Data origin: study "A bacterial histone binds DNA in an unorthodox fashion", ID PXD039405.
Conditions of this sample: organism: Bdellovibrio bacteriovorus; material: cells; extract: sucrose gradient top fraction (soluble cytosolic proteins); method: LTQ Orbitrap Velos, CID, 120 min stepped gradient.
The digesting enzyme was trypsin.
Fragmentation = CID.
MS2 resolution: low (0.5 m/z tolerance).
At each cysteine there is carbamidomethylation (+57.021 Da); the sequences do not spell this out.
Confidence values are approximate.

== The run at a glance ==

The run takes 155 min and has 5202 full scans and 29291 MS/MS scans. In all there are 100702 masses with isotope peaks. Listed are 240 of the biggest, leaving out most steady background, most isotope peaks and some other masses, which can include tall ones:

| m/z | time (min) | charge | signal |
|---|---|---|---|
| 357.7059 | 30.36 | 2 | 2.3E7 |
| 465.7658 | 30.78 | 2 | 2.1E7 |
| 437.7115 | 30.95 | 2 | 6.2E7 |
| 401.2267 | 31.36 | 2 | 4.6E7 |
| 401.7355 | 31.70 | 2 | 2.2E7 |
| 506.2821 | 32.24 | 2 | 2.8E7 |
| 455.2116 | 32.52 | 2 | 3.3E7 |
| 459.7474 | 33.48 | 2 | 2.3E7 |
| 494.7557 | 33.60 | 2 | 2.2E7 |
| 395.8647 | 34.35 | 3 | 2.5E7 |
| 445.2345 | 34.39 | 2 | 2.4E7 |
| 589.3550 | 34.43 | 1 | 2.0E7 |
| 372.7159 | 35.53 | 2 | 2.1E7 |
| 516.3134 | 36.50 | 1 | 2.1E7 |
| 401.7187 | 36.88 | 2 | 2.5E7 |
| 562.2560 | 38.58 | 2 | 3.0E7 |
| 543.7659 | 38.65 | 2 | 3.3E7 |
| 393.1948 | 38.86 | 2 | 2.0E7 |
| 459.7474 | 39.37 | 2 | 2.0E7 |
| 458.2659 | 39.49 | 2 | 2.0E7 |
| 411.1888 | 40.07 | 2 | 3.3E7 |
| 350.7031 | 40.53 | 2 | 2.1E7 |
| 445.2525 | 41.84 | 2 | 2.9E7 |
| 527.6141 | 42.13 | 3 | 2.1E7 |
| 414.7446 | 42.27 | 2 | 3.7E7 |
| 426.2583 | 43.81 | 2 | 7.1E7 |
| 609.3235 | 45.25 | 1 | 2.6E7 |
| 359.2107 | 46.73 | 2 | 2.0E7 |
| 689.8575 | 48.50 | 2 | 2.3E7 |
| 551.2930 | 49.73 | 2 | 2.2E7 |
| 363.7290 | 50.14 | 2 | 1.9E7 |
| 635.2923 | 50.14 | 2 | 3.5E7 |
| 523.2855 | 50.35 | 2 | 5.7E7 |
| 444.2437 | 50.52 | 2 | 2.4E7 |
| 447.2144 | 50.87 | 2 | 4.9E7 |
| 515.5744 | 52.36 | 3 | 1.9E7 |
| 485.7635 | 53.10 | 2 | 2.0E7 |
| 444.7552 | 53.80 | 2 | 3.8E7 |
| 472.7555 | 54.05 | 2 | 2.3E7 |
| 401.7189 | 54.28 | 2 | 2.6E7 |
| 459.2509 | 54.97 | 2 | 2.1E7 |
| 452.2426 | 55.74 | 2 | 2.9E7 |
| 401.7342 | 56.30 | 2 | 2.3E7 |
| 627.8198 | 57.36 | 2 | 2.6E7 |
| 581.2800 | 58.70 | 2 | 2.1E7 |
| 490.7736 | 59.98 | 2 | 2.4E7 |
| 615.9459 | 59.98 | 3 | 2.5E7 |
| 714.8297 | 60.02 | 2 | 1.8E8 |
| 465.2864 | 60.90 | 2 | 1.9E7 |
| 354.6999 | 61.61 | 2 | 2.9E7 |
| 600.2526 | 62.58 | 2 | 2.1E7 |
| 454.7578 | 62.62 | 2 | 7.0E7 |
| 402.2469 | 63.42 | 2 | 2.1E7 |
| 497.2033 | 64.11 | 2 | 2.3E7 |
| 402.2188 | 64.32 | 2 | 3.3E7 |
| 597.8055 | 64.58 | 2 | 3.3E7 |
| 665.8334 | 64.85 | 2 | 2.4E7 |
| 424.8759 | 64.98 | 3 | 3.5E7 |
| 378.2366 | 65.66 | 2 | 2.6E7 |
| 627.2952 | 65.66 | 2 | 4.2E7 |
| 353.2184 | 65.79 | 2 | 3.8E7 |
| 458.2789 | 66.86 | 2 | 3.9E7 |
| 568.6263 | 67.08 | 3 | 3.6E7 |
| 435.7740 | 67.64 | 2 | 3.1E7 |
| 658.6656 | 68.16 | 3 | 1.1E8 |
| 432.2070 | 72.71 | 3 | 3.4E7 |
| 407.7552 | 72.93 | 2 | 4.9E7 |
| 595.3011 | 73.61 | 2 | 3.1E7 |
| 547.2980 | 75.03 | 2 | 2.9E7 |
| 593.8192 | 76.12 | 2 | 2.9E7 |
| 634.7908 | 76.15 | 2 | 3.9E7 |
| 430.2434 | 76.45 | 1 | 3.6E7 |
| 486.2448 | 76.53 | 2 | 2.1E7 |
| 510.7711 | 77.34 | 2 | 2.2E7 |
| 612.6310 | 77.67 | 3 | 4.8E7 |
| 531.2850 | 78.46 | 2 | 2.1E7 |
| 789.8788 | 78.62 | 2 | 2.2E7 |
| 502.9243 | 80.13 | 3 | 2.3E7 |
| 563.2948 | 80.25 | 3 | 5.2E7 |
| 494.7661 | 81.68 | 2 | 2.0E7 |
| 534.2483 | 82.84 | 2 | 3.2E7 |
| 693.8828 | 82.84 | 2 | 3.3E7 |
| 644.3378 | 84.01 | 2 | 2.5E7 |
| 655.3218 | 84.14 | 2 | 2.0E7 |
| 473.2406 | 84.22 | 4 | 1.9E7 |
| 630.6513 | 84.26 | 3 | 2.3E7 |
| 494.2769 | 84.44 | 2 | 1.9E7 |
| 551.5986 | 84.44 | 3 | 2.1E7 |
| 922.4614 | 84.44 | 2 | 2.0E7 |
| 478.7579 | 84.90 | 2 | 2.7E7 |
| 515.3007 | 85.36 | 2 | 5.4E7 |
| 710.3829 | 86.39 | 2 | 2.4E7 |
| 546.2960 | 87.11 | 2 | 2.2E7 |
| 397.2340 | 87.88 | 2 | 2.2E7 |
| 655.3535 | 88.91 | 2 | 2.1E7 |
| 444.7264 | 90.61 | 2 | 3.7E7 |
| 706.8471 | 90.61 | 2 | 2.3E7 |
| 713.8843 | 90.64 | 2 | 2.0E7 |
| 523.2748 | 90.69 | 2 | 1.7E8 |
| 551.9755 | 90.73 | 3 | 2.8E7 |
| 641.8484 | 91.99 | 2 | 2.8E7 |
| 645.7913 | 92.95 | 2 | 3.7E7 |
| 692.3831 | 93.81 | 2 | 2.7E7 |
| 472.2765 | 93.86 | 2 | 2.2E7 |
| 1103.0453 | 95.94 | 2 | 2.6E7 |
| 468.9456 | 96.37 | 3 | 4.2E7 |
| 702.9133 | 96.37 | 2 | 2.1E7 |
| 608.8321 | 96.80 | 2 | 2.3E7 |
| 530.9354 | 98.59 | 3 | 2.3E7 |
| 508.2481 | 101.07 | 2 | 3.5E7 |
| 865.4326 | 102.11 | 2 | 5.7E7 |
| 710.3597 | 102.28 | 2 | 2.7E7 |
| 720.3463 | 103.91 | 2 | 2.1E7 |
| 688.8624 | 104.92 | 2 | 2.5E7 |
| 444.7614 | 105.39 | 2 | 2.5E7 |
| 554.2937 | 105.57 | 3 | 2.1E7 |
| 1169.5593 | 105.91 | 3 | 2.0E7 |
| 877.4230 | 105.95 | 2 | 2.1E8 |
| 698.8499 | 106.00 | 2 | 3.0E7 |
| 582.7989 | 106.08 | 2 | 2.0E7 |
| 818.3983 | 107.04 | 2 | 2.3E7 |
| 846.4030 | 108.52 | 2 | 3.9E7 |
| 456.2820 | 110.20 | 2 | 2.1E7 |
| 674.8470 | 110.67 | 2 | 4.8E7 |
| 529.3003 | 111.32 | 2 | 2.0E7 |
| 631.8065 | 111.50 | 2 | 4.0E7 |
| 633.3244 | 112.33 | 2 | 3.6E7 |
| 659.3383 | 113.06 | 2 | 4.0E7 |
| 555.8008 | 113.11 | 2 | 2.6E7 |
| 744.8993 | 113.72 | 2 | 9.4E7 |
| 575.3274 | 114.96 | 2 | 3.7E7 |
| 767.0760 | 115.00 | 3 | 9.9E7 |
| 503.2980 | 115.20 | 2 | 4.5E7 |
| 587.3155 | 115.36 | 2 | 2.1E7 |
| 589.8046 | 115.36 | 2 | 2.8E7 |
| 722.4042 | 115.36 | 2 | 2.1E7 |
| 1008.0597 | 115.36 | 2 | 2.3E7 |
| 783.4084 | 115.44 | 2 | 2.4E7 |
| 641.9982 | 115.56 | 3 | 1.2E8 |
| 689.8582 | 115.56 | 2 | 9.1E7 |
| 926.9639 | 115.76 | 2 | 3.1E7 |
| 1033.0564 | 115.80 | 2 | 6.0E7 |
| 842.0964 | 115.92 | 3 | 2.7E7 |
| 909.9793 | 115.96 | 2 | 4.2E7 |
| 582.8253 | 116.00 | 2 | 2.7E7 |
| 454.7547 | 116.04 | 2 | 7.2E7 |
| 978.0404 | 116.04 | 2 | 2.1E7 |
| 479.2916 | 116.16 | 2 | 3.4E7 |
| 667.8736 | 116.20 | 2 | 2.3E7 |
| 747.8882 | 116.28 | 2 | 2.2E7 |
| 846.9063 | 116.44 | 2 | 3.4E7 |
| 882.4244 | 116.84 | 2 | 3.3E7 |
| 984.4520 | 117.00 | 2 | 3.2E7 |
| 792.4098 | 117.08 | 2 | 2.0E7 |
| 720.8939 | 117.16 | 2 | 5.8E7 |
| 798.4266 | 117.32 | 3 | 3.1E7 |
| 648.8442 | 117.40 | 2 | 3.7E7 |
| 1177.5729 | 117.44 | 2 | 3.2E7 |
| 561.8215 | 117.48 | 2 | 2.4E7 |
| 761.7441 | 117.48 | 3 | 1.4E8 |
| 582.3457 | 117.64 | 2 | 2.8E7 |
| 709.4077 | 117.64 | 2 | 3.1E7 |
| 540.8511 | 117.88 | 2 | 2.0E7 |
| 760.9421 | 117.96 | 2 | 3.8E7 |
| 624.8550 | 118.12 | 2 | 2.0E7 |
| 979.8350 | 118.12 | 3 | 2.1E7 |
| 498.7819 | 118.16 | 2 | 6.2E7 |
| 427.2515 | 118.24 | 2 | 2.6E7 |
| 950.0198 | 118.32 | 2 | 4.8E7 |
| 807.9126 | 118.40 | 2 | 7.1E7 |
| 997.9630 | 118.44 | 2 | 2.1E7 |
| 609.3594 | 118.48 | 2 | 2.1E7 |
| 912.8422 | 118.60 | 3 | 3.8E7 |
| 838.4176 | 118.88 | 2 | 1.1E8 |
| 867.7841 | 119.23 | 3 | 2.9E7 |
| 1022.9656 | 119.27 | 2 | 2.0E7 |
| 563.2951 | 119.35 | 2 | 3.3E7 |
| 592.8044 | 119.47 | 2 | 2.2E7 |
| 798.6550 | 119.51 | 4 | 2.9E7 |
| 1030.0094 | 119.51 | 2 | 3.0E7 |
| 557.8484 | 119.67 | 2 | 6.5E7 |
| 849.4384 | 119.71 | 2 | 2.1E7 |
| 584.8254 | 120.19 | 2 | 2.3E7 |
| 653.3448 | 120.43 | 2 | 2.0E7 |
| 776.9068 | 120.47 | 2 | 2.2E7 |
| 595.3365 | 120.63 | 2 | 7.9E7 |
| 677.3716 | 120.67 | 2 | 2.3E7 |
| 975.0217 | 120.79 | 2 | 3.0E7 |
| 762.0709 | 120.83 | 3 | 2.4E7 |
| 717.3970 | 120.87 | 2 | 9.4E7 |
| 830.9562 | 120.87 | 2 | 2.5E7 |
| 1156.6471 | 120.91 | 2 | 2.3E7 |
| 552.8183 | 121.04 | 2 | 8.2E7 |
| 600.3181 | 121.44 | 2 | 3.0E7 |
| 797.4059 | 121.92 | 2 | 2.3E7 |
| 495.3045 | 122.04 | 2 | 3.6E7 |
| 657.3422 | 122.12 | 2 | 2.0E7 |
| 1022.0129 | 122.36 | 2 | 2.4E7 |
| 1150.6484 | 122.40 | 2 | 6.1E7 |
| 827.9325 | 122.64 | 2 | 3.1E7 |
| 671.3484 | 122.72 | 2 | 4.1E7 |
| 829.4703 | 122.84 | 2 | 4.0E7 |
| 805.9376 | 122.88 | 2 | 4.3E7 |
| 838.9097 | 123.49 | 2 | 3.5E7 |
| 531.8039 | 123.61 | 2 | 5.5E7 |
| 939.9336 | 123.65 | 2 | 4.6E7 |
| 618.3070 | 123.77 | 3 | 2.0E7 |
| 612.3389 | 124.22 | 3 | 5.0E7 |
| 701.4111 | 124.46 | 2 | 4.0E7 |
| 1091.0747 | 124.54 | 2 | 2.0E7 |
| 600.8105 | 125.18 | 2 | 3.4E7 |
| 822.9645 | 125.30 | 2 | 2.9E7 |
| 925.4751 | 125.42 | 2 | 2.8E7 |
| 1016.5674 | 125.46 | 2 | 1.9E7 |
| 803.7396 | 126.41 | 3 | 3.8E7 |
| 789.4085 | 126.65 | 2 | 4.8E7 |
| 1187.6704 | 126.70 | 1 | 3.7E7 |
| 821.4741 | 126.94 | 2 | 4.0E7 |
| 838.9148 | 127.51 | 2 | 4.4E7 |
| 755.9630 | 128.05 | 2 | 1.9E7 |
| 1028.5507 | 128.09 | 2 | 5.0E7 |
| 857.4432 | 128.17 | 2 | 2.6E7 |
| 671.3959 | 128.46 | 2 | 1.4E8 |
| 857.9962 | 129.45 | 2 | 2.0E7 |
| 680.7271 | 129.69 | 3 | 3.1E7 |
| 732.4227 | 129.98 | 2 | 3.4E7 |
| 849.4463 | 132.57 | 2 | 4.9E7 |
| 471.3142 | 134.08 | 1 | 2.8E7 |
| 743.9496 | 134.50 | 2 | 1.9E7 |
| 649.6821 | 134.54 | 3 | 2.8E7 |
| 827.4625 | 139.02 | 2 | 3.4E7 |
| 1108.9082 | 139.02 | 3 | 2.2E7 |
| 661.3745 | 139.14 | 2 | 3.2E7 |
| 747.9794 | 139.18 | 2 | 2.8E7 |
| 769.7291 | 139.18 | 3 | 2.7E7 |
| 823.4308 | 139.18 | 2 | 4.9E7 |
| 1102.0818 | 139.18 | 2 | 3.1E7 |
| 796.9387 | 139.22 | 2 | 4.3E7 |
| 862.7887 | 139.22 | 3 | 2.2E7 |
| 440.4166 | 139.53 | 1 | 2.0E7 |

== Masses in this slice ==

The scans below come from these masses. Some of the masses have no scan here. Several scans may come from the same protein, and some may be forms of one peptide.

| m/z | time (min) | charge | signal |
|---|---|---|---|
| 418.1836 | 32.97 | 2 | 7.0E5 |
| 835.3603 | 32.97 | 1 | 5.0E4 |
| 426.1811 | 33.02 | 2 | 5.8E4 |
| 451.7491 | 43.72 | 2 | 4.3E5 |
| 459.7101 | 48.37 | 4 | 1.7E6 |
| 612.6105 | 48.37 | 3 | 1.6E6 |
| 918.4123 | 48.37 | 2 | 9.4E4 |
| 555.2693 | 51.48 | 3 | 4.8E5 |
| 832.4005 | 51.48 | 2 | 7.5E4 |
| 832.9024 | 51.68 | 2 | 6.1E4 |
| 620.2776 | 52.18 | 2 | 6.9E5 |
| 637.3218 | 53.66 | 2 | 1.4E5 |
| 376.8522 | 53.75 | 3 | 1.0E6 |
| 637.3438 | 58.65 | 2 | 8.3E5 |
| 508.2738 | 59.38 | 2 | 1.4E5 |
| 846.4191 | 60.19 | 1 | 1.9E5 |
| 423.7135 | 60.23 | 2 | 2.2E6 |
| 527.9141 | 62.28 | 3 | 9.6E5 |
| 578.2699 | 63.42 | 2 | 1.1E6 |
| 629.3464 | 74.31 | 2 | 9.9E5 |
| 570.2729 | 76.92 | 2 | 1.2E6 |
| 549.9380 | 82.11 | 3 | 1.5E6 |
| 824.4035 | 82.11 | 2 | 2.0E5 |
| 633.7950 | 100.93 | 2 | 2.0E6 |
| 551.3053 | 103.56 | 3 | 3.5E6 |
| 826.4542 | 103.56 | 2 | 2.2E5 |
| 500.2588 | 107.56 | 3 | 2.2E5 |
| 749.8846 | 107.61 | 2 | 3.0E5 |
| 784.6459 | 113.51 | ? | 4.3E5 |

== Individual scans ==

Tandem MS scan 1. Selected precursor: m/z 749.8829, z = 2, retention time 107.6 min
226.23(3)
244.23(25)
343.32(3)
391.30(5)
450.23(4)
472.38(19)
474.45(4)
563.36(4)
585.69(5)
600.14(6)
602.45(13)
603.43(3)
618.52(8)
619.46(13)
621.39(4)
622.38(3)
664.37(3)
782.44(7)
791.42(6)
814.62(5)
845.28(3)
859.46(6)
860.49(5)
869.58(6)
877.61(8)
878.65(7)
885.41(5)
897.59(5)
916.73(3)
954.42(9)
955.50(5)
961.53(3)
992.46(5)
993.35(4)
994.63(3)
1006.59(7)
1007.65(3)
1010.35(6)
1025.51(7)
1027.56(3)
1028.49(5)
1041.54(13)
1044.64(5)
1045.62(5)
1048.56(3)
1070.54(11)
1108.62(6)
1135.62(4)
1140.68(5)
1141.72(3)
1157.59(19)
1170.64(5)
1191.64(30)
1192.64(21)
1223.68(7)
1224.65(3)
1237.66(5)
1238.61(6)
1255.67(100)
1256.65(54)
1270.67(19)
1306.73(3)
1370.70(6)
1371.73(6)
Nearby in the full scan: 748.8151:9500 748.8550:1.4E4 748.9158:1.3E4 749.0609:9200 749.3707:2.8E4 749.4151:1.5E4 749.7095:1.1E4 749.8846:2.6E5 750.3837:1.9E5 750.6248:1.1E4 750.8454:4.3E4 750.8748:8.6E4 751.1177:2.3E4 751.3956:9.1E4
Best hit: KFDFM[Oxidation]ITQLDPK
Confidence in the match: 99%
Other contenders: n/a
Protein: 30S ribosomal protein S1 (rpsA, Q6MNP5)
Annotated peaks:
  226.23 y2-H2O
  244.23 y2
  391.30 b3
  472.38 y4
  619.46 b10-H2O++
  814.62 y7
  961.53 y8
  1027.56 b8
  1108.62 y9
  1140.68 b9
  1141.72 b9 13C
  1223.68 y10
  1224.65 y10 13C
  1237.66 b10-H2O
  1238.61 b10-NH3
  1255.67 b10
  1256.65 b10 13C
  1370.70 y11
  1371.73 y11 13C

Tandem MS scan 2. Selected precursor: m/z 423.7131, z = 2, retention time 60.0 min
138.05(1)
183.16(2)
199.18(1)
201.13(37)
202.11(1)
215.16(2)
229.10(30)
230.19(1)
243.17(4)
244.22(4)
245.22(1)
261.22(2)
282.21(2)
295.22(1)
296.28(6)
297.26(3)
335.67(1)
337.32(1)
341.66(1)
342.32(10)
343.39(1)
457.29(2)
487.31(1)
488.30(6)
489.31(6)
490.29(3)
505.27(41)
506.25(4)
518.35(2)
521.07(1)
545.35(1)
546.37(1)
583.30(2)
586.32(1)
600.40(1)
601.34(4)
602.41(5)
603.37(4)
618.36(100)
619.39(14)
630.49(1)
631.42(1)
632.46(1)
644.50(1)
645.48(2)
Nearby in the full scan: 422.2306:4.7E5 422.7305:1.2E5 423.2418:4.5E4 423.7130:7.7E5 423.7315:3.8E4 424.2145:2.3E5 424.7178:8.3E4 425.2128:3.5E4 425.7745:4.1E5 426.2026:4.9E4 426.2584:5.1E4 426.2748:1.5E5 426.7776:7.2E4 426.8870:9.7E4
Best hit: DLLDENK
Confidence in the match: 95%
Other contenders: n/a
Protein: 30S ribosomal protein S1 (rpsA, Q6MNP5)
Annotated peaks:
  201.13 a2
  229.10 b2
  243.17 y2-H2O
  342.32 b3
  457.29 b4
  488.30 y4-NH3
  505.27 y4
  506.25 y4 13C
  601.34 y5-NH3
  618.36 y5
  619.39 y5 13C

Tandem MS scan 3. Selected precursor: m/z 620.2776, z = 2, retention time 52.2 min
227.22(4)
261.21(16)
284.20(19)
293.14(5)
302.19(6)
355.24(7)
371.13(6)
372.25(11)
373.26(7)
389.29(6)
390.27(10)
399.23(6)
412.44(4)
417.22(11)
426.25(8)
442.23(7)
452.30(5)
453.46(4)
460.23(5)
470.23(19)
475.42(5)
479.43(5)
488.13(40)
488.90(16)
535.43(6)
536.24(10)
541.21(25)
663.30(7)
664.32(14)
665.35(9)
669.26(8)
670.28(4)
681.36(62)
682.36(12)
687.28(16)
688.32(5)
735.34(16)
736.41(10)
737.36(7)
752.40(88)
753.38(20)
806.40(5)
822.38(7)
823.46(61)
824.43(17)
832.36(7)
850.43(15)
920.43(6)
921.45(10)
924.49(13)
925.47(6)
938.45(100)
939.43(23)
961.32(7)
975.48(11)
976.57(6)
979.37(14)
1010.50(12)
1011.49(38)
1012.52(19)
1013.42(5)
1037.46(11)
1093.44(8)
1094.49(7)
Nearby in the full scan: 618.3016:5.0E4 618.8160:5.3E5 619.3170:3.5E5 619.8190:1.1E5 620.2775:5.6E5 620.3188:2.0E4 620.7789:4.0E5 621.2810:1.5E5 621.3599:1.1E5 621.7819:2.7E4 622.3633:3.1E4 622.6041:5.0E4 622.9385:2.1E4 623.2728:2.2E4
Best hit: DSVDAAQYENK
Confidence in the match: 99%
Other contenders: n/a
Protein: 30S ribosomal protein S1 (rpsA, Q6MNP5)
Annotated peaks:
  261.21 y2
  284.20 b3-H2O
  302.19 b3
  372.25 y3-H2O
  389.29 a4
  390.27 y3
  399.23 b4-H2O
  417.22 b4
  460.23 a5
  470.23 b5-H2O
  488.13 b5
  536.24 y4-NH3
  541.21 b6-H2O
  663.30 y5-H2O
  664.32 y5-NH3
  669.26 b7-H2O
  681.36 y5
  682.36 y5 13C
  687.28 b7
  688.32 b7 13C
  735.34 y6-NH3
  736.41 y6-NH3 13C
  752.40 y6
  753.38 y6 13C
  806.40 y7-NH3
  822.38 a8
  823.46 y7
  824.43 y7 13C
  832.36 b8-H2O
  850.43 b8
  920.43 y8-H2O
  921.45 y8-NH3
  938.45 y8
  939.43 y8 13C
  979.37 b9
  1037.46 y9
  1093.44 b10
  1094.49 b10 13C

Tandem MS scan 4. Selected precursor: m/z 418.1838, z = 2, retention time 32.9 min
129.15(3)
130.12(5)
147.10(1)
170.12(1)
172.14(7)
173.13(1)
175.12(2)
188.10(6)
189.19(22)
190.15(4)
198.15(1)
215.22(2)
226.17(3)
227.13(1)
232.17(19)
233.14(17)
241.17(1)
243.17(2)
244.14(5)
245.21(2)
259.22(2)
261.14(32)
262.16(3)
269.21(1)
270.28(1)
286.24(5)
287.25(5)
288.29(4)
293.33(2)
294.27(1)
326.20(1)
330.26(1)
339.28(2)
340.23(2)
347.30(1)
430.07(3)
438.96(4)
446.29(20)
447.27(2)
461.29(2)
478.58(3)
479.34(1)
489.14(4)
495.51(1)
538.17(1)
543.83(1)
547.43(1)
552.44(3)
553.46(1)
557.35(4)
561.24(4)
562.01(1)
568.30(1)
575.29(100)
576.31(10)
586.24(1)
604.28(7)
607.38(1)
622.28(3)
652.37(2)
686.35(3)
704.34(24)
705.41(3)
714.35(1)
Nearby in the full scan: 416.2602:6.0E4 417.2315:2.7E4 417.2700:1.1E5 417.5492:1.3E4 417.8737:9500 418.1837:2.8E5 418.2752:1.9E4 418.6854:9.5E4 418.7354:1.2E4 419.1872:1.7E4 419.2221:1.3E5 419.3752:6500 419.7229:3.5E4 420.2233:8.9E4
Best hit: MEEVDGR
Confidence in the match: 99%
Other contenders: n/a
Protein: 30S ribosomal protein S1 (rpsA, Q6MNP5)
Annotated peaks:
  232.17 y2
  261.14 b2
  446.29 y4
  447.27 y4 13C
  489.14 b4
  557.35 y5-H2O
  575.29 y5
  576.31 y5 13C
  604.28 b5
  686.35 y6-H2O
  704.34 y6
  705.41 y6 13C

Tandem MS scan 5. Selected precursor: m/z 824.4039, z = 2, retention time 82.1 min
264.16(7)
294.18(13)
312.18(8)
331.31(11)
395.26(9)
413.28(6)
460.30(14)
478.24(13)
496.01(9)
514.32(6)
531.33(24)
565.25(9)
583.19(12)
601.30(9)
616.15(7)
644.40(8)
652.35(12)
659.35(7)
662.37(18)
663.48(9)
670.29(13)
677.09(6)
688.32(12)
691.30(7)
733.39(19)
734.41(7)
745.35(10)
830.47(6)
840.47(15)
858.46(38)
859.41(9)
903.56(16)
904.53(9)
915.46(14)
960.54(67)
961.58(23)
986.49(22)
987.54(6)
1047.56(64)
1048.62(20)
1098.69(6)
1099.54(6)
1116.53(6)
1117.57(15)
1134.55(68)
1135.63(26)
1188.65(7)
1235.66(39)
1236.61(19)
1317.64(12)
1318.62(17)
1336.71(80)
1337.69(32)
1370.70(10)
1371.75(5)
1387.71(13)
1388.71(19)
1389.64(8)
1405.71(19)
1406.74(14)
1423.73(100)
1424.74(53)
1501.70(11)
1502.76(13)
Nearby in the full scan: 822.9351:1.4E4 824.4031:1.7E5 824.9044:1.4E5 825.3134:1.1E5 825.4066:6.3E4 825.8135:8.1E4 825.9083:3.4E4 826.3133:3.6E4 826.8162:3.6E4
Best hit: SHSTTSSGLGAMAEALK
Confidence in the match: 99%
Other contenders: n/a
Protein: 30S ribosomal protein S1 (rpsA, Q6MNP5)
Annotated peaks:
  294.18 b3-H2O
  312.18 b3
  331.31 y3
  395.26 b4-H2O
  413.28 b4
  460.30 y4
  531.33 y5
  583.19 b6-H2O
  601.30 b6
  644.40 y6-H2O
  659.35 b14++
  662.37 y6
  663.48 y6 13C
  670.29 b7-H2O
  688.32 b7
  733.39 y7
  734.41 y7 13C
  745.35 b8
  830.47 a9
  840.47 b9-H2O
  858.46 b9
  859.41 b9 13C
  903.56 y9
  904.53 y9 13C
  915.46 b10
  960.54 y10
  961.58 y10 13C
  986.49 b11
  987.54 b11 13C
  1047.56 y11
  1048.62 y11 13C
  1099.54 b12-H2O
  1116.53 y12-H2O
  1117.57 b12 or y12-NH3
  1134.55 y12
  1135.63 y12 13C
  1188.65 b13
  1235.66 y13
  1236.61 y13 13C
  1317.64 b14
  1318.62 y14-H2O
  1336.71 y14
  1337.69 y14 13C
  1370.70 b15-H2O
  1371.75 b15-H2O 13C
  1388.71 b15
  1389.64 b15 13C
  1405.71 y15-H2O
  1423.73 y15
  1424.74 y15 13C
  1501.70 b16
  1502.76 b16 13C

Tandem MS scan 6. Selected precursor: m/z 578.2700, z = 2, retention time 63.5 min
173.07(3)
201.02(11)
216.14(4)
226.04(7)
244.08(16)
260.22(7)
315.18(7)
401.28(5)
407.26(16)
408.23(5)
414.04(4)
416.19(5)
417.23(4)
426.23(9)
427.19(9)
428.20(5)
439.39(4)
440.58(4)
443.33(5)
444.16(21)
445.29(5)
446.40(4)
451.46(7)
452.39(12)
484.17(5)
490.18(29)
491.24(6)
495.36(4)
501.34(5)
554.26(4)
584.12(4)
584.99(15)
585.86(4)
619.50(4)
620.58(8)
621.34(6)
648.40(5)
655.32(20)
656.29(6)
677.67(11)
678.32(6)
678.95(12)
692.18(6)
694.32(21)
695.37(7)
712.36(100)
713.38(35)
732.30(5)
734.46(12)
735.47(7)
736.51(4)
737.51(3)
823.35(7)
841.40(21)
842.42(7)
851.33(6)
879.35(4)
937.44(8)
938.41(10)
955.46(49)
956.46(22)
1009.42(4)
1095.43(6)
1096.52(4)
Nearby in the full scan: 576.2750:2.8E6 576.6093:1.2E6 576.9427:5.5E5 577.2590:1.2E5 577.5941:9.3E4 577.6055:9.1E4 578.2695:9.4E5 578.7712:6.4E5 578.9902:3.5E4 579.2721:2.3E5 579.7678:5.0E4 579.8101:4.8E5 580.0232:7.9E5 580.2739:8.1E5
Best hit: AENEGTFM[Oxidation]LK
Confidence in the match: 99%
Other contenders: n/a
Protein: 30S ribosomal protein S1 (rpsA, Q6MNP5)
Annotated peaks:
  173.07 a2
  201.02 b2
  260.22 y2
  315.18 b3
  407.26 y3
  408.23 y3 13C
  416.19 a4
  426.23 b4-H2O
  427.19 b4-NH3
  444.16 b4
  445.29 b4 13C
  484.17 b5-NH3
  554.26 y4
  584.12 b6-H2O
  655.32 y5
  656.29 y5 13C
  694.32 y6-H2O
  712.36 y6
  713.38 y6 13C
  732.30 b7-NH3
  823.35 y7-H2O
  841.40 y7
  842.42 y7 13C
  879.35 b8-NH3
  937.44 y8-H2O
  938.41 y8-NH3
  955.46 y8
  956.46 y8 13C
  1009.42 b9

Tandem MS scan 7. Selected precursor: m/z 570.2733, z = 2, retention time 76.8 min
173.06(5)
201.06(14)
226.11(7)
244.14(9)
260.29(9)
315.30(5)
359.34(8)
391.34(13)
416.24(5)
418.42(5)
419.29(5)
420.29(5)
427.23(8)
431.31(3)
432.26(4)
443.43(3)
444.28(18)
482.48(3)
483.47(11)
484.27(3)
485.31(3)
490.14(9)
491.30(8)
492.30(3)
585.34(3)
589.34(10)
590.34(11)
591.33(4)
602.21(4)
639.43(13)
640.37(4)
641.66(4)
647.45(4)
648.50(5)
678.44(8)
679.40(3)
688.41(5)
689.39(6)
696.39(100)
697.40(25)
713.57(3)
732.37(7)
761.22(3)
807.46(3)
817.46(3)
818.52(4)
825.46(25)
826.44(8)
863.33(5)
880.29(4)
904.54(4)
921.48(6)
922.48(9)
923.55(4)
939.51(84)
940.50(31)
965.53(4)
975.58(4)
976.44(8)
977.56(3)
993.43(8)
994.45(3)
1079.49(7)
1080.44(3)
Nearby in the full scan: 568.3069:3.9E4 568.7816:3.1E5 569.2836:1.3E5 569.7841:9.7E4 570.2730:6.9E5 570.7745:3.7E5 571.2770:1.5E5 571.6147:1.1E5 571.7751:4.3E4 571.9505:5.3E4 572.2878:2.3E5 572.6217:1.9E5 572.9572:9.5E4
Compared with scan 6, this peptide measures about 15.99 Da lighter. Shared peaks include scan 6's b2, b3, b4 and y2. Moved by the same mass: scan 6's b9 to 993.43, y3 to 391.34, y5 to 639.43, y6 to 696.39, y7 to 825.46.
Best hit: AENEGTFMLK
Confidence in the match: 99%
Other contenders: n/a
Protein: 30S ribosomal protein S1 (rpsA, Q6MNP5)
Annotated peaks:
  173.06 a2
  201.06 b2
  260.29 y2
  315.30 b3
  391.34 y3
  416.24 a4
  427.23 b4-NH3
  444.28 b4
  585.34 b6-NH3
  602.21 b6
  639.43 y5
  640.37 y5 13C
  678.44 y6-H2O
  696.39 y6
  697.40 y6 13C
  732.37 b7-NH3
  807.46 y7-H2O
  825.46 y7
  826.44 y7 13C
  863.33 b8-NH3
  921.48 y8-H2O
  922.48 y8-NH3
  923.55 y8-NH3 13C
  939.51 y8
  940.50 y8 13C
  976.44 b9-NH3
  977.56 b9-NH3 13C
  993.43 b9
  994.45 b9 13C

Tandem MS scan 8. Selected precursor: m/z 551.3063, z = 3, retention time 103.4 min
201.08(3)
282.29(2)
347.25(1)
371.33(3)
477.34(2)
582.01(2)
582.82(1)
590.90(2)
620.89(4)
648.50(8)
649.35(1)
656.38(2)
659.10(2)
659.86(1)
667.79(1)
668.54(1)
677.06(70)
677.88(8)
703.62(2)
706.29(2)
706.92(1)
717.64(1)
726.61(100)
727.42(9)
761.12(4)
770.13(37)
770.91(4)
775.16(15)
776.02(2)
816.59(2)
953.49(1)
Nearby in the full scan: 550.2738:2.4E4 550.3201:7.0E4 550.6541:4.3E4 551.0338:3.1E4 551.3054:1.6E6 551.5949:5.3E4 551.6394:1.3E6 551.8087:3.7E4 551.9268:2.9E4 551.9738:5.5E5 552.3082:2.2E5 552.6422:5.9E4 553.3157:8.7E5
Best hit: LSVGDQVHGEILSIGK
Confidence in the match: 99%
Other contenders: n/a
Protein: 30S ribosomal protein S1 (rpsA, Q6MNP5)
Annotated peaks:
  201.08 b2
  282.29 b3-H2O
  477.34 y9++
  582.01 y11-H2O++
  590.90 y11++
  648.50 y12++
  677.06 y13++
  726.61 y14++
  761.12 y15-H2O++
  770.13 y15++
  816.59 y8
  953.49 y9

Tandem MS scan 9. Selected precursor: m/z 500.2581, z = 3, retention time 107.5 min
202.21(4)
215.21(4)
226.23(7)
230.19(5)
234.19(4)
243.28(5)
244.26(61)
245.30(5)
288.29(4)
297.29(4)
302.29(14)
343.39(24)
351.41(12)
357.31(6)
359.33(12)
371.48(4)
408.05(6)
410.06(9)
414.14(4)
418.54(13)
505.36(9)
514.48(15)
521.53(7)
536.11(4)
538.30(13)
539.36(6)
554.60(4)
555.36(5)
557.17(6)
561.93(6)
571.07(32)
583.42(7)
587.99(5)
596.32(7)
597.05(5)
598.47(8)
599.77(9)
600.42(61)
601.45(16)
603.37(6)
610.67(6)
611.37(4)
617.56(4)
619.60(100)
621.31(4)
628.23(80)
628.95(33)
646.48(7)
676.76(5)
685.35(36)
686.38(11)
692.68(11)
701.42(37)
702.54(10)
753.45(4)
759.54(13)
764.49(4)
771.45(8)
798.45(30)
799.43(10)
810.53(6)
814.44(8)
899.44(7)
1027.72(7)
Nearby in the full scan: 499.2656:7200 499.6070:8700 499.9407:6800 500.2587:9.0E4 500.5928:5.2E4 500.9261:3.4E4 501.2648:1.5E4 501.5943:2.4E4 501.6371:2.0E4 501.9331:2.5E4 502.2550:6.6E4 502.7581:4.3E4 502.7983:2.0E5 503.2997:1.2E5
Best hit: KFDFM[Oxidation]ITQLDPK
Confidence in the match: 99%
Other contenders: n/a
Protein: 30S ribosomal protein S1 (rpsA, Q6MNP5)
Annotated peaks:
  226.23 y2-H2O
  244.26 y2
  343.39 b5++
  351.41 y6++
  359.33 y3
  505.36 b8-H2O++
  514.48 b8++
  538.30 b4
  539.36 b4 13C
  571.07 b9++
  600.42 y5
  601.45 y5 13C
  619.60 b10-H2O++
  628.23 b10++
  685.35 b5
  686.38 b5 13C
  701.42 y6
  702.54 y6 13C
  798.45 b6
  799.43 b6 13C
  814.44 y7
  899.44 b7

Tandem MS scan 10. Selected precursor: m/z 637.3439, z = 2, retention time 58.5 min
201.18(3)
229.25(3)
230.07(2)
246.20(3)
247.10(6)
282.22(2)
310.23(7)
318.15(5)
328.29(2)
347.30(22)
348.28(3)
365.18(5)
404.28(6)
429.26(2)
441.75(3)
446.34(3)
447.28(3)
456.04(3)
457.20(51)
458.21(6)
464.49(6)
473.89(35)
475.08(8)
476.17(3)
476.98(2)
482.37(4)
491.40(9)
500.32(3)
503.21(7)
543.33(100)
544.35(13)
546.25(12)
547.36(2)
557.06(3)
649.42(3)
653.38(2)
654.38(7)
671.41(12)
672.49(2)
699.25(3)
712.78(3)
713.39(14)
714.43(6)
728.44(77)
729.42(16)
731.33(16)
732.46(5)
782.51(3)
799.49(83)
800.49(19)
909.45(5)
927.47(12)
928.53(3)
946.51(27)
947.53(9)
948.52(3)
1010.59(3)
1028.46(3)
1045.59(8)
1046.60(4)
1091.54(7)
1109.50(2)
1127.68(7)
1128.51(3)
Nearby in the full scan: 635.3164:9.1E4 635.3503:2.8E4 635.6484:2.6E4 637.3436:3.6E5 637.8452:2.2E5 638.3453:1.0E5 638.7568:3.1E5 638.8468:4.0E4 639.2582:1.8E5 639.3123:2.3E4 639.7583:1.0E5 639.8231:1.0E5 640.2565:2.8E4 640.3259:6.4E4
Best hit: EVVM[Oxidation]AGQPVTVK
Confidence in the match: 99%
Other contenders: n/a
Protein: 30S ribosomal protein S1 (rpsA, Q6MNP5)
Annotated peaks:
  201.18 a2
  246.20 y2
  310.23 b3-H2O
  328.29 b3
  347.30 y3
  429.26 y4-NH3
  446.34 y4
  447.28 a4
  457.20 b4-H2O
  473.89 y9++
  543.33 y5
  544.35 y5 13C
  546.25 b5
  547.36 b5 13C
  653.38 y6-H2O
  654.38 y6-NH3
  671.41 y6
  672.49 y6 13C
  713.39 b7-H2O
  728.44 y7
  729.42 y7 13C
  731.33 b7
  732.46 b7 13C
  782.51 y8-NH3
  799.49 y8
  800.49 y8 13C
  909.45 b9-H2O
  927.47 b9
  946.51 y9
  947.53 y9 13C
  1010.59 b10-H2O
  1045.59 y10
  1046.60 y10 13C
  1109.50 b11-H2O

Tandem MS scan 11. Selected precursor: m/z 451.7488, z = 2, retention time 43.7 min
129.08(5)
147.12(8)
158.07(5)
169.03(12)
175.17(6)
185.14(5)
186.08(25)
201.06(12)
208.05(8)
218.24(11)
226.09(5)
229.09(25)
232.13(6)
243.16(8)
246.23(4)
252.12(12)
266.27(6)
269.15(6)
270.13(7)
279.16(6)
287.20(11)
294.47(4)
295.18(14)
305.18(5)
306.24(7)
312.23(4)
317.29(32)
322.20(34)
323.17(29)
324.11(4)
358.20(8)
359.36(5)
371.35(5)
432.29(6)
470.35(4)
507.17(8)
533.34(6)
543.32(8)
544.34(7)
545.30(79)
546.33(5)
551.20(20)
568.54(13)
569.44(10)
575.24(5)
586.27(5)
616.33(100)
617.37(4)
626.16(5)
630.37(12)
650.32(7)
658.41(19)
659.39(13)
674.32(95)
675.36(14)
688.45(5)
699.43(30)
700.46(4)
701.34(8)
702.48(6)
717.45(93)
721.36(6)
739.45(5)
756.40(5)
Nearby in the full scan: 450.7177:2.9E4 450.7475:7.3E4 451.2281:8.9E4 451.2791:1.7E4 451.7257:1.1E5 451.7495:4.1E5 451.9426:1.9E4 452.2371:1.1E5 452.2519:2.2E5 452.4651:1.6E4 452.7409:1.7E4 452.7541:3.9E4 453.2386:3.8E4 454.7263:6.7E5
Best hit: GQTALDVAK
Confidence in the match: 99%
Other contenders: n/a
Protein: Uncharacterized protein (Bd3460, Q6MHS9)
Annotated peaks:
  129.08 y1-H2O
  147.12 y1
  158.07 a2
  169.03 b2-NH3
  186.08 b2
  201.06 y2-NH3
  218.24 y2
  269.15 b3-H2O
  270.13 b3-NH3
  287.20 b3
  317.29 y3
  358.20 b4
  432.29 y4
  545.30 y5
  546.33 y5 13C
  586.27 b6
  616.33 y6
  617.37 y6 13C
  699.43 y7-H2O
  717.45 y7
  739.45 b8-NH3
  756.40 b8

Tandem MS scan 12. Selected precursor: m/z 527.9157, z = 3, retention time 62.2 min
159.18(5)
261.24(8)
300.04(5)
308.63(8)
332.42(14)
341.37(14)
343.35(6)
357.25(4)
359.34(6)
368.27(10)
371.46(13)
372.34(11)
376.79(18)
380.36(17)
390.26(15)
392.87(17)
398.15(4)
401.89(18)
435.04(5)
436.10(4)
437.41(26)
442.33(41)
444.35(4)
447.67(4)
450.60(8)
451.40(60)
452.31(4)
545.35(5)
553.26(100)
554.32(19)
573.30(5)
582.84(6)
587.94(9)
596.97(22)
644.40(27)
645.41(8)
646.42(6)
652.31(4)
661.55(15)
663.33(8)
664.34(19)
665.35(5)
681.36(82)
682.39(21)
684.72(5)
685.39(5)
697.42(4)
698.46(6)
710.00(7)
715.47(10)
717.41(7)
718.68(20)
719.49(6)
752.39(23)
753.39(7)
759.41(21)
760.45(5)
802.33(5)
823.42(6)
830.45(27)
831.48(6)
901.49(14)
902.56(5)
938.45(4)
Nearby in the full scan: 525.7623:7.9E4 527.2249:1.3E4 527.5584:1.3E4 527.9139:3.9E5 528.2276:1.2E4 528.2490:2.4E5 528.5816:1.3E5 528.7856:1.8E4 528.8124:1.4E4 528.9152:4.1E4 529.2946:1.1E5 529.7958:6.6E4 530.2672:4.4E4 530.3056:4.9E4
Against scan 3, this peptide measures about 342.18 Da heavier. The peaks in common include scan 3's y2, y3, y5, y6, y7 and y8. Moved by the same mass: scan 3's b3 to 644.40 (b5 here), b4 to 759.41 (b6 here), b5 to 830.45 (b7 here).
Best hit: WRDSVDAAQYENK
Confidence in the match: 99%
Other contenders: n/a
Protein: 30S ribosomal protein S1 (rpsA, Q6MNP5)
Annotated peaks:
  261.24 y2
  341.37 y5++
  343.35 b2
  371.46 b6-H2O++
  376.79 y6++
  380.36 b6++
  390.26 y3
  442.33 b8-H2O++
  451.40 b8++
  545.35 b4
  553.26 y4
  554.32 y4 13C
  587.94 b10-H2O++
  596.97 b10++
  644.40 b5
  645.41 b5 13C
  661.55 b11++
  663.33 y5-H2O
  664.34 y5-NH3
  665.35 y5-NH3 13C
  681.36 y5
  682.39 y5 13C
  698.46 y12++
  718.68 b12++
  752.39 y6
  753.39 y6 13C
  759.41 b6
  760.45 b6 13C
  823.42 y7
  830.45 b7
  831.48 b7 13C
  901.49 b8
  902.56 b8 13C
  938.45 y8

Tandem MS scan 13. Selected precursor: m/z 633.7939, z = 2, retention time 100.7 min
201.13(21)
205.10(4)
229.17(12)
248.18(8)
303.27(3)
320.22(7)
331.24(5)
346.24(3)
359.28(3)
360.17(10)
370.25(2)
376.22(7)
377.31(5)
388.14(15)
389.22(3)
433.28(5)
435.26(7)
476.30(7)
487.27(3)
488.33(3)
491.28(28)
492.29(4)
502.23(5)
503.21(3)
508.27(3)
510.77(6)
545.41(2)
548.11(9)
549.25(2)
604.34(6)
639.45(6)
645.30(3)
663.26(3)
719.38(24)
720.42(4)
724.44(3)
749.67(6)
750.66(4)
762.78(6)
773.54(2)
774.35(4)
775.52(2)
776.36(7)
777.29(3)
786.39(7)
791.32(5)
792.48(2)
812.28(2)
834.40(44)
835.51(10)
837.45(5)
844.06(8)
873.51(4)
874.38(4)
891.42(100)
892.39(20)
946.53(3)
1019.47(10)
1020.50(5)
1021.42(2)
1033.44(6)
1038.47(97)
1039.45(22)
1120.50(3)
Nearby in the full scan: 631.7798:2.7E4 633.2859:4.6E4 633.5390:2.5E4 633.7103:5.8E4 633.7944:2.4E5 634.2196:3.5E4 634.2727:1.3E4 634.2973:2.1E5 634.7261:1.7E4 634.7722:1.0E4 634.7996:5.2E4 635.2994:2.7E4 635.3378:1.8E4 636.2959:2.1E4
Best hit: DIFGDDINETK
Confidence in the match: 99%
Other contenders: n/a
Protein: 30S ribosomal protein S1 (rpsA, Q6MNP5)
Annotated peaks:
  201.13 a2
  229.17 b2
  248.18 y2
  360.17 y3-NH3 or y6++
  376.22 b3
  433.28 b4
  491.28 y4
  492.29 y4 13C
  548.11 b5
  549.25 b5 13C
  604.34 y5
  645.30 b6-H2O
  663.26 b6
  719.38 y6
  720.42 y6 13C
  776.36 b7
  777.29 b7 13C
  834.40 y7
  835.51 y7 13C
  874.38 y8-NH3
  891.42 y8
  892.39 y8 13C
  1019.47 b9
  1038.47 y9
  1039.45 y9 13C
  1120.50 b10

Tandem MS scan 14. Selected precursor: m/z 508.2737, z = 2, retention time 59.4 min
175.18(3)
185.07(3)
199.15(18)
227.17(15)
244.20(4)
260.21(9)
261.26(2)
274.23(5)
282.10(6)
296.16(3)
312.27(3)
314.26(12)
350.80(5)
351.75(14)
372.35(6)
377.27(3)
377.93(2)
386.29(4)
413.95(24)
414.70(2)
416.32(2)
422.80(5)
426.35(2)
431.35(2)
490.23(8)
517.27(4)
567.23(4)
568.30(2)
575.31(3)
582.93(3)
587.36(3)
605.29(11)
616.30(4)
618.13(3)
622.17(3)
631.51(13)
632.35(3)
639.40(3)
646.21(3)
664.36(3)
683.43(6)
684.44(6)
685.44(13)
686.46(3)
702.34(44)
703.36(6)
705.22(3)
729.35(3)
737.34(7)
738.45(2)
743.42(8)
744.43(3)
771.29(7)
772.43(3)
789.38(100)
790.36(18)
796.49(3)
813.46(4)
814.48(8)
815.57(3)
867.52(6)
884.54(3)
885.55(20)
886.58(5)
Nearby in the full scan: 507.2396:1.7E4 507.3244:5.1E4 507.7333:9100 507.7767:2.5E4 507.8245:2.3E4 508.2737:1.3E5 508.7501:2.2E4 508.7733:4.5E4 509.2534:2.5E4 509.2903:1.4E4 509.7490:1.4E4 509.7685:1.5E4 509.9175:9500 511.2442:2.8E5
Best hit: LISPDSEVR
Confidence in the match: 95%
Other contenders: n/a
Protein: Cell wall surface anchor family protein (Bd0884, Q6MPH0)
Annotated peaks:
  175.18 y1
  199.15 a2
  227.17 b2
  274.23 y2
  296.16 b3-H2O
  314.26 b3
  351.75 y6++
  490.23 y4
  587.36 y5-H2O
  605.29 y5
  702.34 y6
  703.36 y6 13C
  789.38 y7
  790.36 y7 13C
  813.46 a8
  884.54 y8-H2O

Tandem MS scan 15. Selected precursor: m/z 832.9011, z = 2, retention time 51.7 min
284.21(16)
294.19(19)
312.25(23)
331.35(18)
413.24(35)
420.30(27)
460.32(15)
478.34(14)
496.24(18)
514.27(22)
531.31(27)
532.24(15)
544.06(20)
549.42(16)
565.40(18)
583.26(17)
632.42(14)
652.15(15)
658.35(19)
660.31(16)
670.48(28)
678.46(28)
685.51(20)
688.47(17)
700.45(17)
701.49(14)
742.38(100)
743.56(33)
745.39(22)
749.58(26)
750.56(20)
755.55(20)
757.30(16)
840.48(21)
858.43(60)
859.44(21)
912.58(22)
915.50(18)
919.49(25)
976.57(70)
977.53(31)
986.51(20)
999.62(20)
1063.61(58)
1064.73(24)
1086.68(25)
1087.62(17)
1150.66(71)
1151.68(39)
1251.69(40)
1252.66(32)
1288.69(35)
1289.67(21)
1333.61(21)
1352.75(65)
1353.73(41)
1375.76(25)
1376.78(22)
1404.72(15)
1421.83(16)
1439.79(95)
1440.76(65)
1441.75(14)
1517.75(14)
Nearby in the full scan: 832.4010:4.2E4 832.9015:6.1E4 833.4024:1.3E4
Best hit: SHSTTSSGLGAM[Oxidation]AEALK at M+1
Confidence in the match: 99%
Other contenders: n/a
Protein: 30S ribosomal protein S1 (rpsA, Q6MNP5)
Annotated peaks:
  284.21 a3
  294.19 b3-H2O
  312.25 b3
  331.35 y3
  413.24 b4
  460.32 y4
  496.24 b5-H2O
  514.27 b5
  531.31 y5
  583.26 b6-H2O
  660.31 a7
  678.46 y6
  688.47 b7
  745.39 b8
  749.58 y7
  840.48 b9-H2O
  858.43 b9
  859.44 b9 13C
  915.50 b10
  919.49 y9
  976.57 y10
  977.53 y10 13C
  986.51 b11
  1063.61 y11
  1064.73 y11 13C
  1150.66 y12
  1151.68 y12 13C
  1251.69 y13
  1252.66 y13 13C
  1333.61 b14
  1352.75 y14
  1353.73 y14 13C
  1404.72 b15
  1439.79 y15
  1440.76 y15 13C
  1517.75 b16

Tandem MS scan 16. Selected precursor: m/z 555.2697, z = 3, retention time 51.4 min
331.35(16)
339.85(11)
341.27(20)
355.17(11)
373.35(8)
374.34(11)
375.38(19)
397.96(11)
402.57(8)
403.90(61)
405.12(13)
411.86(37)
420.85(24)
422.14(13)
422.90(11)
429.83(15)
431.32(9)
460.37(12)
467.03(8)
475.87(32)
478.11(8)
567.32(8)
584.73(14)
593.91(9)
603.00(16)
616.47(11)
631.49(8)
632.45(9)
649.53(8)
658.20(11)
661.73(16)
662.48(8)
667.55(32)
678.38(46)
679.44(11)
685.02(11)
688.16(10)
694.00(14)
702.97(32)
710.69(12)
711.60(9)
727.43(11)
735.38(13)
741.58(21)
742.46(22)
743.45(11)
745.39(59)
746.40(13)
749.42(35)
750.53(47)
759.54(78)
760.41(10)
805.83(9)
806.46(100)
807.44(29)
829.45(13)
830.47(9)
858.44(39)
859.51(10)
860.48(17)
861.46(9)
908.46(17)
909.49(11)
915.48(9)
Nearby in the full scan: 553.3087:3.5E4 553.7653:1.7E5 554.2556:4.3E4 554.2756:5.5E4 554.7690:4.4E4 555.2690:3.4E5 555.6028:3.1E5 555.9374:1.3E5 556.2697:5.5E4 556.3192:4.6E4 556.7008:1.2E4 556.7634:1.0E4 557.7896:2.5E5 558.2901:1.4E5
Compared with scan 5, the neutral mass is about 15.99 Da heavier. Shared peaks include that scan's b8, b9, b10 and y3. Shifted by that mass, divided by the ion's charge: scan 5's b14++ to 667.55, y6 to 678.38, y7 to 749.42.
Best hit: SHSTTSSGLGAM[Oxidation]AEALK
Confidence in the match: 99%
Other contenders: n/a
Protein: 30S ribosomal protein S1 (rpsA, Q6MNP5)
Annotated peaks:
  331.35 y3
  373.35 b8++
  403.90 y8++
  429.83 b9++
  460.37 y4 or y9++
  603.00 b13++
  667.55 b14++
  678.38 y6
  679.44 y6 13C
  702.97 b15++
  745.39 b8
  746.40 b8 13C
  749.42 y7
  750.53 b16-H2O++
  759.54 b16++
  806.46 y8
  807.44 y8 13C
  858.44 b9
  859.51 b9 13C
  915.48 b10

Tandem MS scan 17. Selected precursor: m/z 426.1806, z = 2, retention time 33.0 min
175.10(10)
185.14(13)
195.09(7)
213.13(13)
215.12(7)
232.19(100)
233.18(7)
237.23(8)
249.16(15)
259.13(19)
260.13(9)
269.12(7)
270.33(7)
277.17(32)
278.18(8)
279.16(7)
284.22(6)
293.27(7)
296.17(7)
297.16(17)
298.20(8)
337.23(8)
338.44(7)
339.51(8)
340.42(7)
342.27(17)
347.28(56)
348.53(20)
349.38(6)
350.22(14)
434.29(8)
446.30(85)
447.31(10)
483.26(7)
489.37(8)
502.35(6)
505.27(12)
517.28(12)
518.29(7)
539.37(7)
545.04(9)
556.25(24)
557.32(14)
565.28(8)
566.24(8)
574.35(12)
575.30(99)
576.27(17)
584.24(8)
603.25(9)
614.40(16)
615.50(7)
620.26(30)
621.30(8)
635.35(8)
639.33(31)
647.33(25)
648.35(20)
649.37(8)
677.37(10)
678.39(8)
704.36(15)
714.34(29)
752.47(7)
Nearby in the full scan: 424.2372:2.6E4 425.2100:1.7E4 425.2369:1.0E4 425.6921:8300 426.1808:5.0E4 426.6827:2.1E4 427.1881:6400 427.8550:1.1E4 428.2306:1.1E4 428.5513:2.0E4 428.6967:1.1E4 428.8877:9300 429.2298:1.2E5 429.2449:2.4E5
Compared with scan 4, the neutral mass is about 15.99 Da heavier. The peaks in common include scan 4's y2, y4, y5 and y6. Moved by the same mass: scan 4's b2 to 277.17, b4 to 505.27, b5 to 620.26.
Best hit: M[Oxidation]EEVDGR
Confidence in the match: 99%
Other contenders: n/a
Protein: 30S ribosomal protein S1 (rpsA, Q6MNP5)
Annotated peaks:
  175.10 y1
  232.19 y2
  249.16 a2
  259.13 b2-H2O
  277.17 b2
  347.28 y3
  446.30 y4
  447.31 y4 13C
  505.27 b4
  575.30 y5
  576.27 y5 13C
  620.26 b5
  621.30 b5 13C
  677.37 b6
  704.36 y6

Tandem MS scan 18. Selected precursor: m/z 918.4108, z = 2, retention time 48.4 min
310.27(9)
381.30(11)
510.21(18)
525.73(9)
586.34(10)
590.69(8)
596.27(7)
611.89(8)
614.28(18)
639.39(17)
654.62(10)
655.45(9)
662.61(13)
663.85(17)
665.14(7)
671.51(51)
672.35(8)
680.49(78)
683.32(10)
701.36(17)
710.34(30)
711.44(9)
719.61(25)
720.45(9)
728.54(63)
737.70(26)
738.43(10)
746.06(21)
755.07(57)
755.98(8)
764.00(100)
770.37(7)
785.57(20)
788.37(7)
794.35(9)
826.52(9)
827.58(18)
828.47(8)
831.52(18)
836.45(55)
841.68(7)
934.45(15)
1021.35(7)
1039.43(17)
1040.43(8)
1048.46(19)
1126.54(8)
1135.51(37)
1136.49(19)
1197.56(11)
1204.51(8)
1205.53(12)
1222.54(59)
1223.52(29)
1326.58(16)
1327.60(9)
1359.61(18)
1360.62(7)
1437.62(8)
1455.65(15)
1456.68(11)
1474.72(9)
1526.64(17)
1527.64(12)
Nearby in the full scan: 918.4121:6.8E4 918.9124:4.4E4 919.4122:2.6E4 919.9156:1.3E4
Best hit: FTIDHSSNHSAEEAYK
Confidence in the match: 99%
Other contenders: n/a
Protein: Polyhydroxyalkanoic acid system protein (Bd3312, Q6MI58)
Annotated peaks:
  310.27 y2
  381.30 y3
  510.21 y4
  586.34 a5
  596.27 b5-H2O
  611.89 y11++
  614.28 b5
  639.39 y5
  663.85 b12++
  671.51 y12-H2O++
  680.49 y12++
  683.32 b6-H2O
  701.36 b6
  710.34 y6
  711.44 y6 13C
  728.54 b13++
  764.00 b14++
  770.37 b7-H2O
  788.37 b7
  794.35 y14++
  934.45 y8
  1021.35 b9-H2O
  1039.43 b9
  1040.43 b9 13C
  1048.46 y9
  1126.54 b10
  1135.51 y10
  1136.49 y10 13C
  1197.56 b11
  1204.51 y11-H2O
  1205.53 y11-NH3
  1222.54 y11
  1223.52 y11 13C
  1326.58 b12
  1327.60 b12 13C
  1359.61 y12
  1360.62 y12 13C
  1437.62 b13-H2O
  1455.65 b13
  1456.68 b13 13C
  1474.72 y13
  1526.64 b14
  1527.64 b14 13C

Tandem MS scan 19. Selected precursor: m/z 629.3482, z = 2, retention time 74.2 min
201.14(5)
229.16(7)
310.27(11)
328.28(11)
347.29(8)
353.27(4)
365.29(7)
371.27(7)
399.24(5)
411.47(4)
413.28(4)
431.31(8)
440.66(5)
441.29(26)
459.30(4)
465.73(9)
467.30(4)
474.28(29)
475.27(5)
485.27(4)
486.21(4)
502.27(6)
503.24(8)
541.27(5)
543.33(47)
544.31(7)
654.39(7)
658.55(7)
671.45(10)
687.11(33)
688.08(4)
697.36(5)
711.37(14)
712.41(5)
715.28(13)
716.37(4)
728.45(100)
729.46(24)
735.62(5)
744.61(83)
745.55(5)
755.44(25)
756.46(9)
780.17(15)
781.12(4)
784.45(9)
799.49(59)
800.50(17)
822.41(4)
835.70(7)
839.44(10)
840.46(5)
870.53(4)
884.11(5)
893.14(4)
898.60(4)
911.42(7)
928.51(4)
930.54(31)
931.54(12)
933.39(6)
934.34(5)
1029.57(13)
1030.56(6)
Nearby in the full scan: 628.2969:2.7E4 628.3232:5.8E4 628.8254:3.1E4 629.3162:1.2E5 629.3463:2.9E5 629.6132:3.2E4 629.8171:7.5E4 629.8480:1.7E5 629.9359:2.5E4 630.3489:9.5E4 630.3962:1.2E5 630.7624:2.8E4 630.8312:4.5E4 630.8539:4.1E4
Compared with scan 10, this peptide measures about 15.99 Da lighter. Shared peaks include scan 10's b3, y3, y5, y6, y7 and y8. Shifted by that mass, divided by the ion's charge: that scan's b7 to 715.28, b9 to 911.42, y9 to 930.54, y9++ to 465.73, y10 to 1029.57.
Best hit: EVVMAGQPVTVK
Confidence in the match: 99%
Other contenders: n/a
Protein: 30S ribosomal protein S1 (rpsA, Q6MNP5)
Annotated peaks:
  201.14 a2
  310.27 b3-H2O
  328.28 b3
  347.29 y3
  431.31 a4
  441.29 b4-H2O
  459.30 b4
  465.73 y9++
  502.27 a5
  543.33 y5
  544.31 y5 13C
  654.39 y6-NH3
  671.45 y6
  697.36 b7-H2O
  711.37 y7-NH3
  712.41 y7-NH3 13C
  715.28 b7
  716.37 b7 13C
  728.45 y7
  729.46 y7 13C
  784.45 a8
  799.49 y8
  800.50 y8 13C
  911.42 b9
  930.54 y9
  931.54 y9 13C
  1029.57 y10
  1030.56 y10 13C

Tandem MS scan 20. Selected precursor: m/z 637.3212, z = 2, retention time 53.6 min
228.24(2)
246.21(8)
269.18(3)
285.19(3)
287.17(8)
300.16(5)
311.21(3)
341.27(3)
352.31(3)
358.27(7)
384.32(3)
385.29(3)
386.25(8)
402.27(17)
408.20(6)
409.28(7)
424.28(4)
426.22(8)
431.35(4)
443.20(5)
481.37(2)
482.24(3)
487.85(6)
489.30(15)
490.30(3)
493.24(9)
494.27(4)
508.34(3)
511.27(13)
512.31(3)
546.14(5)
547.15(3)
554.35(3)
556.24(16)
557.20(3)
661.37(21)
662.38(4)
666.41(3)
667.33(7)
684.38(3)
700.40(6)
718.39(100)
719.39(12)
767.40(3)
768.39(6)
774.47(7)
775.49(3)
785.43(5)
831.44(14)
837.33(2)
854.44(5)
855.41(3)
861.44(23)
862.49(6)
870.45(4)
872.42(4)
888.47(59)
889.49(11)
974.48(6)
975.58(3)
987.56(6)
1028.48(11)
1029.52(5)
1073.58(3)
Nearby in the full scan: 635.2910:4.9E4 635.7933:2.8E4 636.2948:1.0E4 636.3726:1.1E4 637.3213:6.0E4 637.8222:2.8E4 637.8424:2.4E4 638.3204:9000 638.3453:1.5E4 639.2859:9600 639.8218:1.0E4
Best hit: DGNVGIGATSPSAK
Confidence in the match: 99%
Other contenders: n/a
Protein: Cell wall surface anchor family protein (Bd0884, Q6MPH0)
Annotated peaks:
  269.18 b3-H2O
  287.17 b3 or y3-H2O
  358.27 a4
  384.32 y4-H2O
  386.25 b4
  402.27 y4
  426.22 b5-NH3
  443.20 b5
  489.30 y5
  490.30 y5 13C
  556.24 b6
  557.20 b6 13C
  661.37 y7
  662.38 y7 13C
  666.41 b8-H2O
  667.33 b8-NH3
  684.38 b8
  700.40 y8-H2O
  718.39 y8
  719.39 y8 13C
  767.40 b9-H2O
  768.39 b9-NH3
  785.43 b9
  831.44 y9
  854.44 b10-H2O
  870.45 y10-H2O
  872.42 b10
  888.47 y10
  889.49 y10 13C
  987.56 y11
  1028.48 a12

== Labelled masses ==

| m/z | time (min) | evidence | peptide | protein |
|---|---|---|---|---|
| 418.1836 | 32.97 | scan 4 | MEEVDGR | rpsA |
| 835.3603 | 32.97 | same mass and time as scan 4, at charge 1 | MEEVDGR | rpsA |
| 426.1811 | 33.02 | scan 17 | M[Oxidation]EEVDGR | rpsA |
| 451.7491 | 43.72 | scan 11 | GQTALDVAK | Uncharacterized protein (Q6MHS9) |
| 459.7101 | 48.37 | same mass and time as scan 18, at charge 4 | FTIDHSSNHSAEEAYK | Polyhydroxyalkanoic acid system protein (Q6MI58) |
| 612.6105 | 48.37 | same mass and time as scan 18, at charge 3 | FTIDHSSNHSAEEAYK | Polyhydroxyalkanoic acid system protein (Q6MI58) |
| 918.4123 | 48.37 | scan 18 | FTIDHSSNHSAEEAYK | Polyhydroxyalkanoic acid system protein (Q6MI58) |
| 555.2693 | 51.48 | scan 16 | SHSTTSSGLGAM[Oxidation]AEALK | rpsA |
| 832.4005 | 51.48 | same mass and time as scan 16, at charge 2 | SHSTTSSGLGAM[Oxidation]AEALK | rpsA |
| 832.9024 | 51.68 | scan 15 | SHSTTSSGLGAM[Oxidation]AEALK at M+1 | rpsA |
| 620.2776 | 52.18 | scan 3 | DSVDAAQYENK | rpsA |
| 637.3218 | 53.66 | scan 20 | DGNVGIGATSPSAK | Cell wall surface anchor family protein (Q6MPH0) |
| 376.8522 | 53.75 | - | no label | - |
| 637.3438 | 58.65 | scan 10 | EVVM[Oxidation]AGQPVTVK | rpsA |
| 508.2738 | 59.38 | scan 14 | LISPDSEVR | Cell wall surface anchor family protein (Q6MPH0) |
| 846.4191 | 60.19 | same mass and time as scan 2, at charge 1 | DLLDENK | rpsA |
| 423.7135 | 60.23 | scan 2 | DLLDENK | rpsA |
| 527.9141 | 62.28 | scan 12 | WRDSVDAAQYENK | rpsA |
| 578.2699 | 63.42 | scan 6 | AENEGTFM[Oxidation]LK | rpsA |
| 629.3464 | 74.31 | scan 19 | EVVMAGQPVTVK | rpsA |
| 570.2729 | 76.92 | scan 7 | AENEGTFMLK | rpsA |
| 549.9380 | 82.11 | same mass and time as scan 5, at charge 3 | SHSTTSSGLGAMAEALK | rpsA |
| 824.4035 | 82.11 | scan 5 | SHSTTSSGLGAMAEALK | rpsA |
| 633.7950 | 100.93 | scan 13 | DIFGDDINETK | rpsA |
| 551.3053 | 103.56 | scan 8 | LSVGDQVHGEILSIGK | rpsA |
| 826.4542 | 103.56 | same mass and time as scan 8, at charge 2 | LSVGDQVHGEILSIGK | rpsA |
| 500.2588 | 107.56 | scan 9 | KFDFM[Oxidation]ITQLDPK | rpsA |
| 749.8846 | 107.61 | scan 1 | KFDFM[Oxidation]ITQLDPK | rpsA |
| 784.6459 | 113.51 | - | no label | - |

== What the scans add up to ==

- Scans 1, 2, 3, 4, 5, 6, 7, 8, 9, 10, 12, 13, 15, 16, 17 and 19: 10 peptides of 30S ribosomal protein S1 (rpsA, Q6MNP5). These scans cover residues 5-15, 35-50, 69-75, 165-176, 193-202, 248-259, 263-269, 328-340 and 375-391 of its 398 residues.
- Scans 14 and 20: 2 peptides of Cell wall surface anchor family protein (Bd0884, Q6MPH0). These scans cover residues 137-145 and 582-595 of its 1148 residues.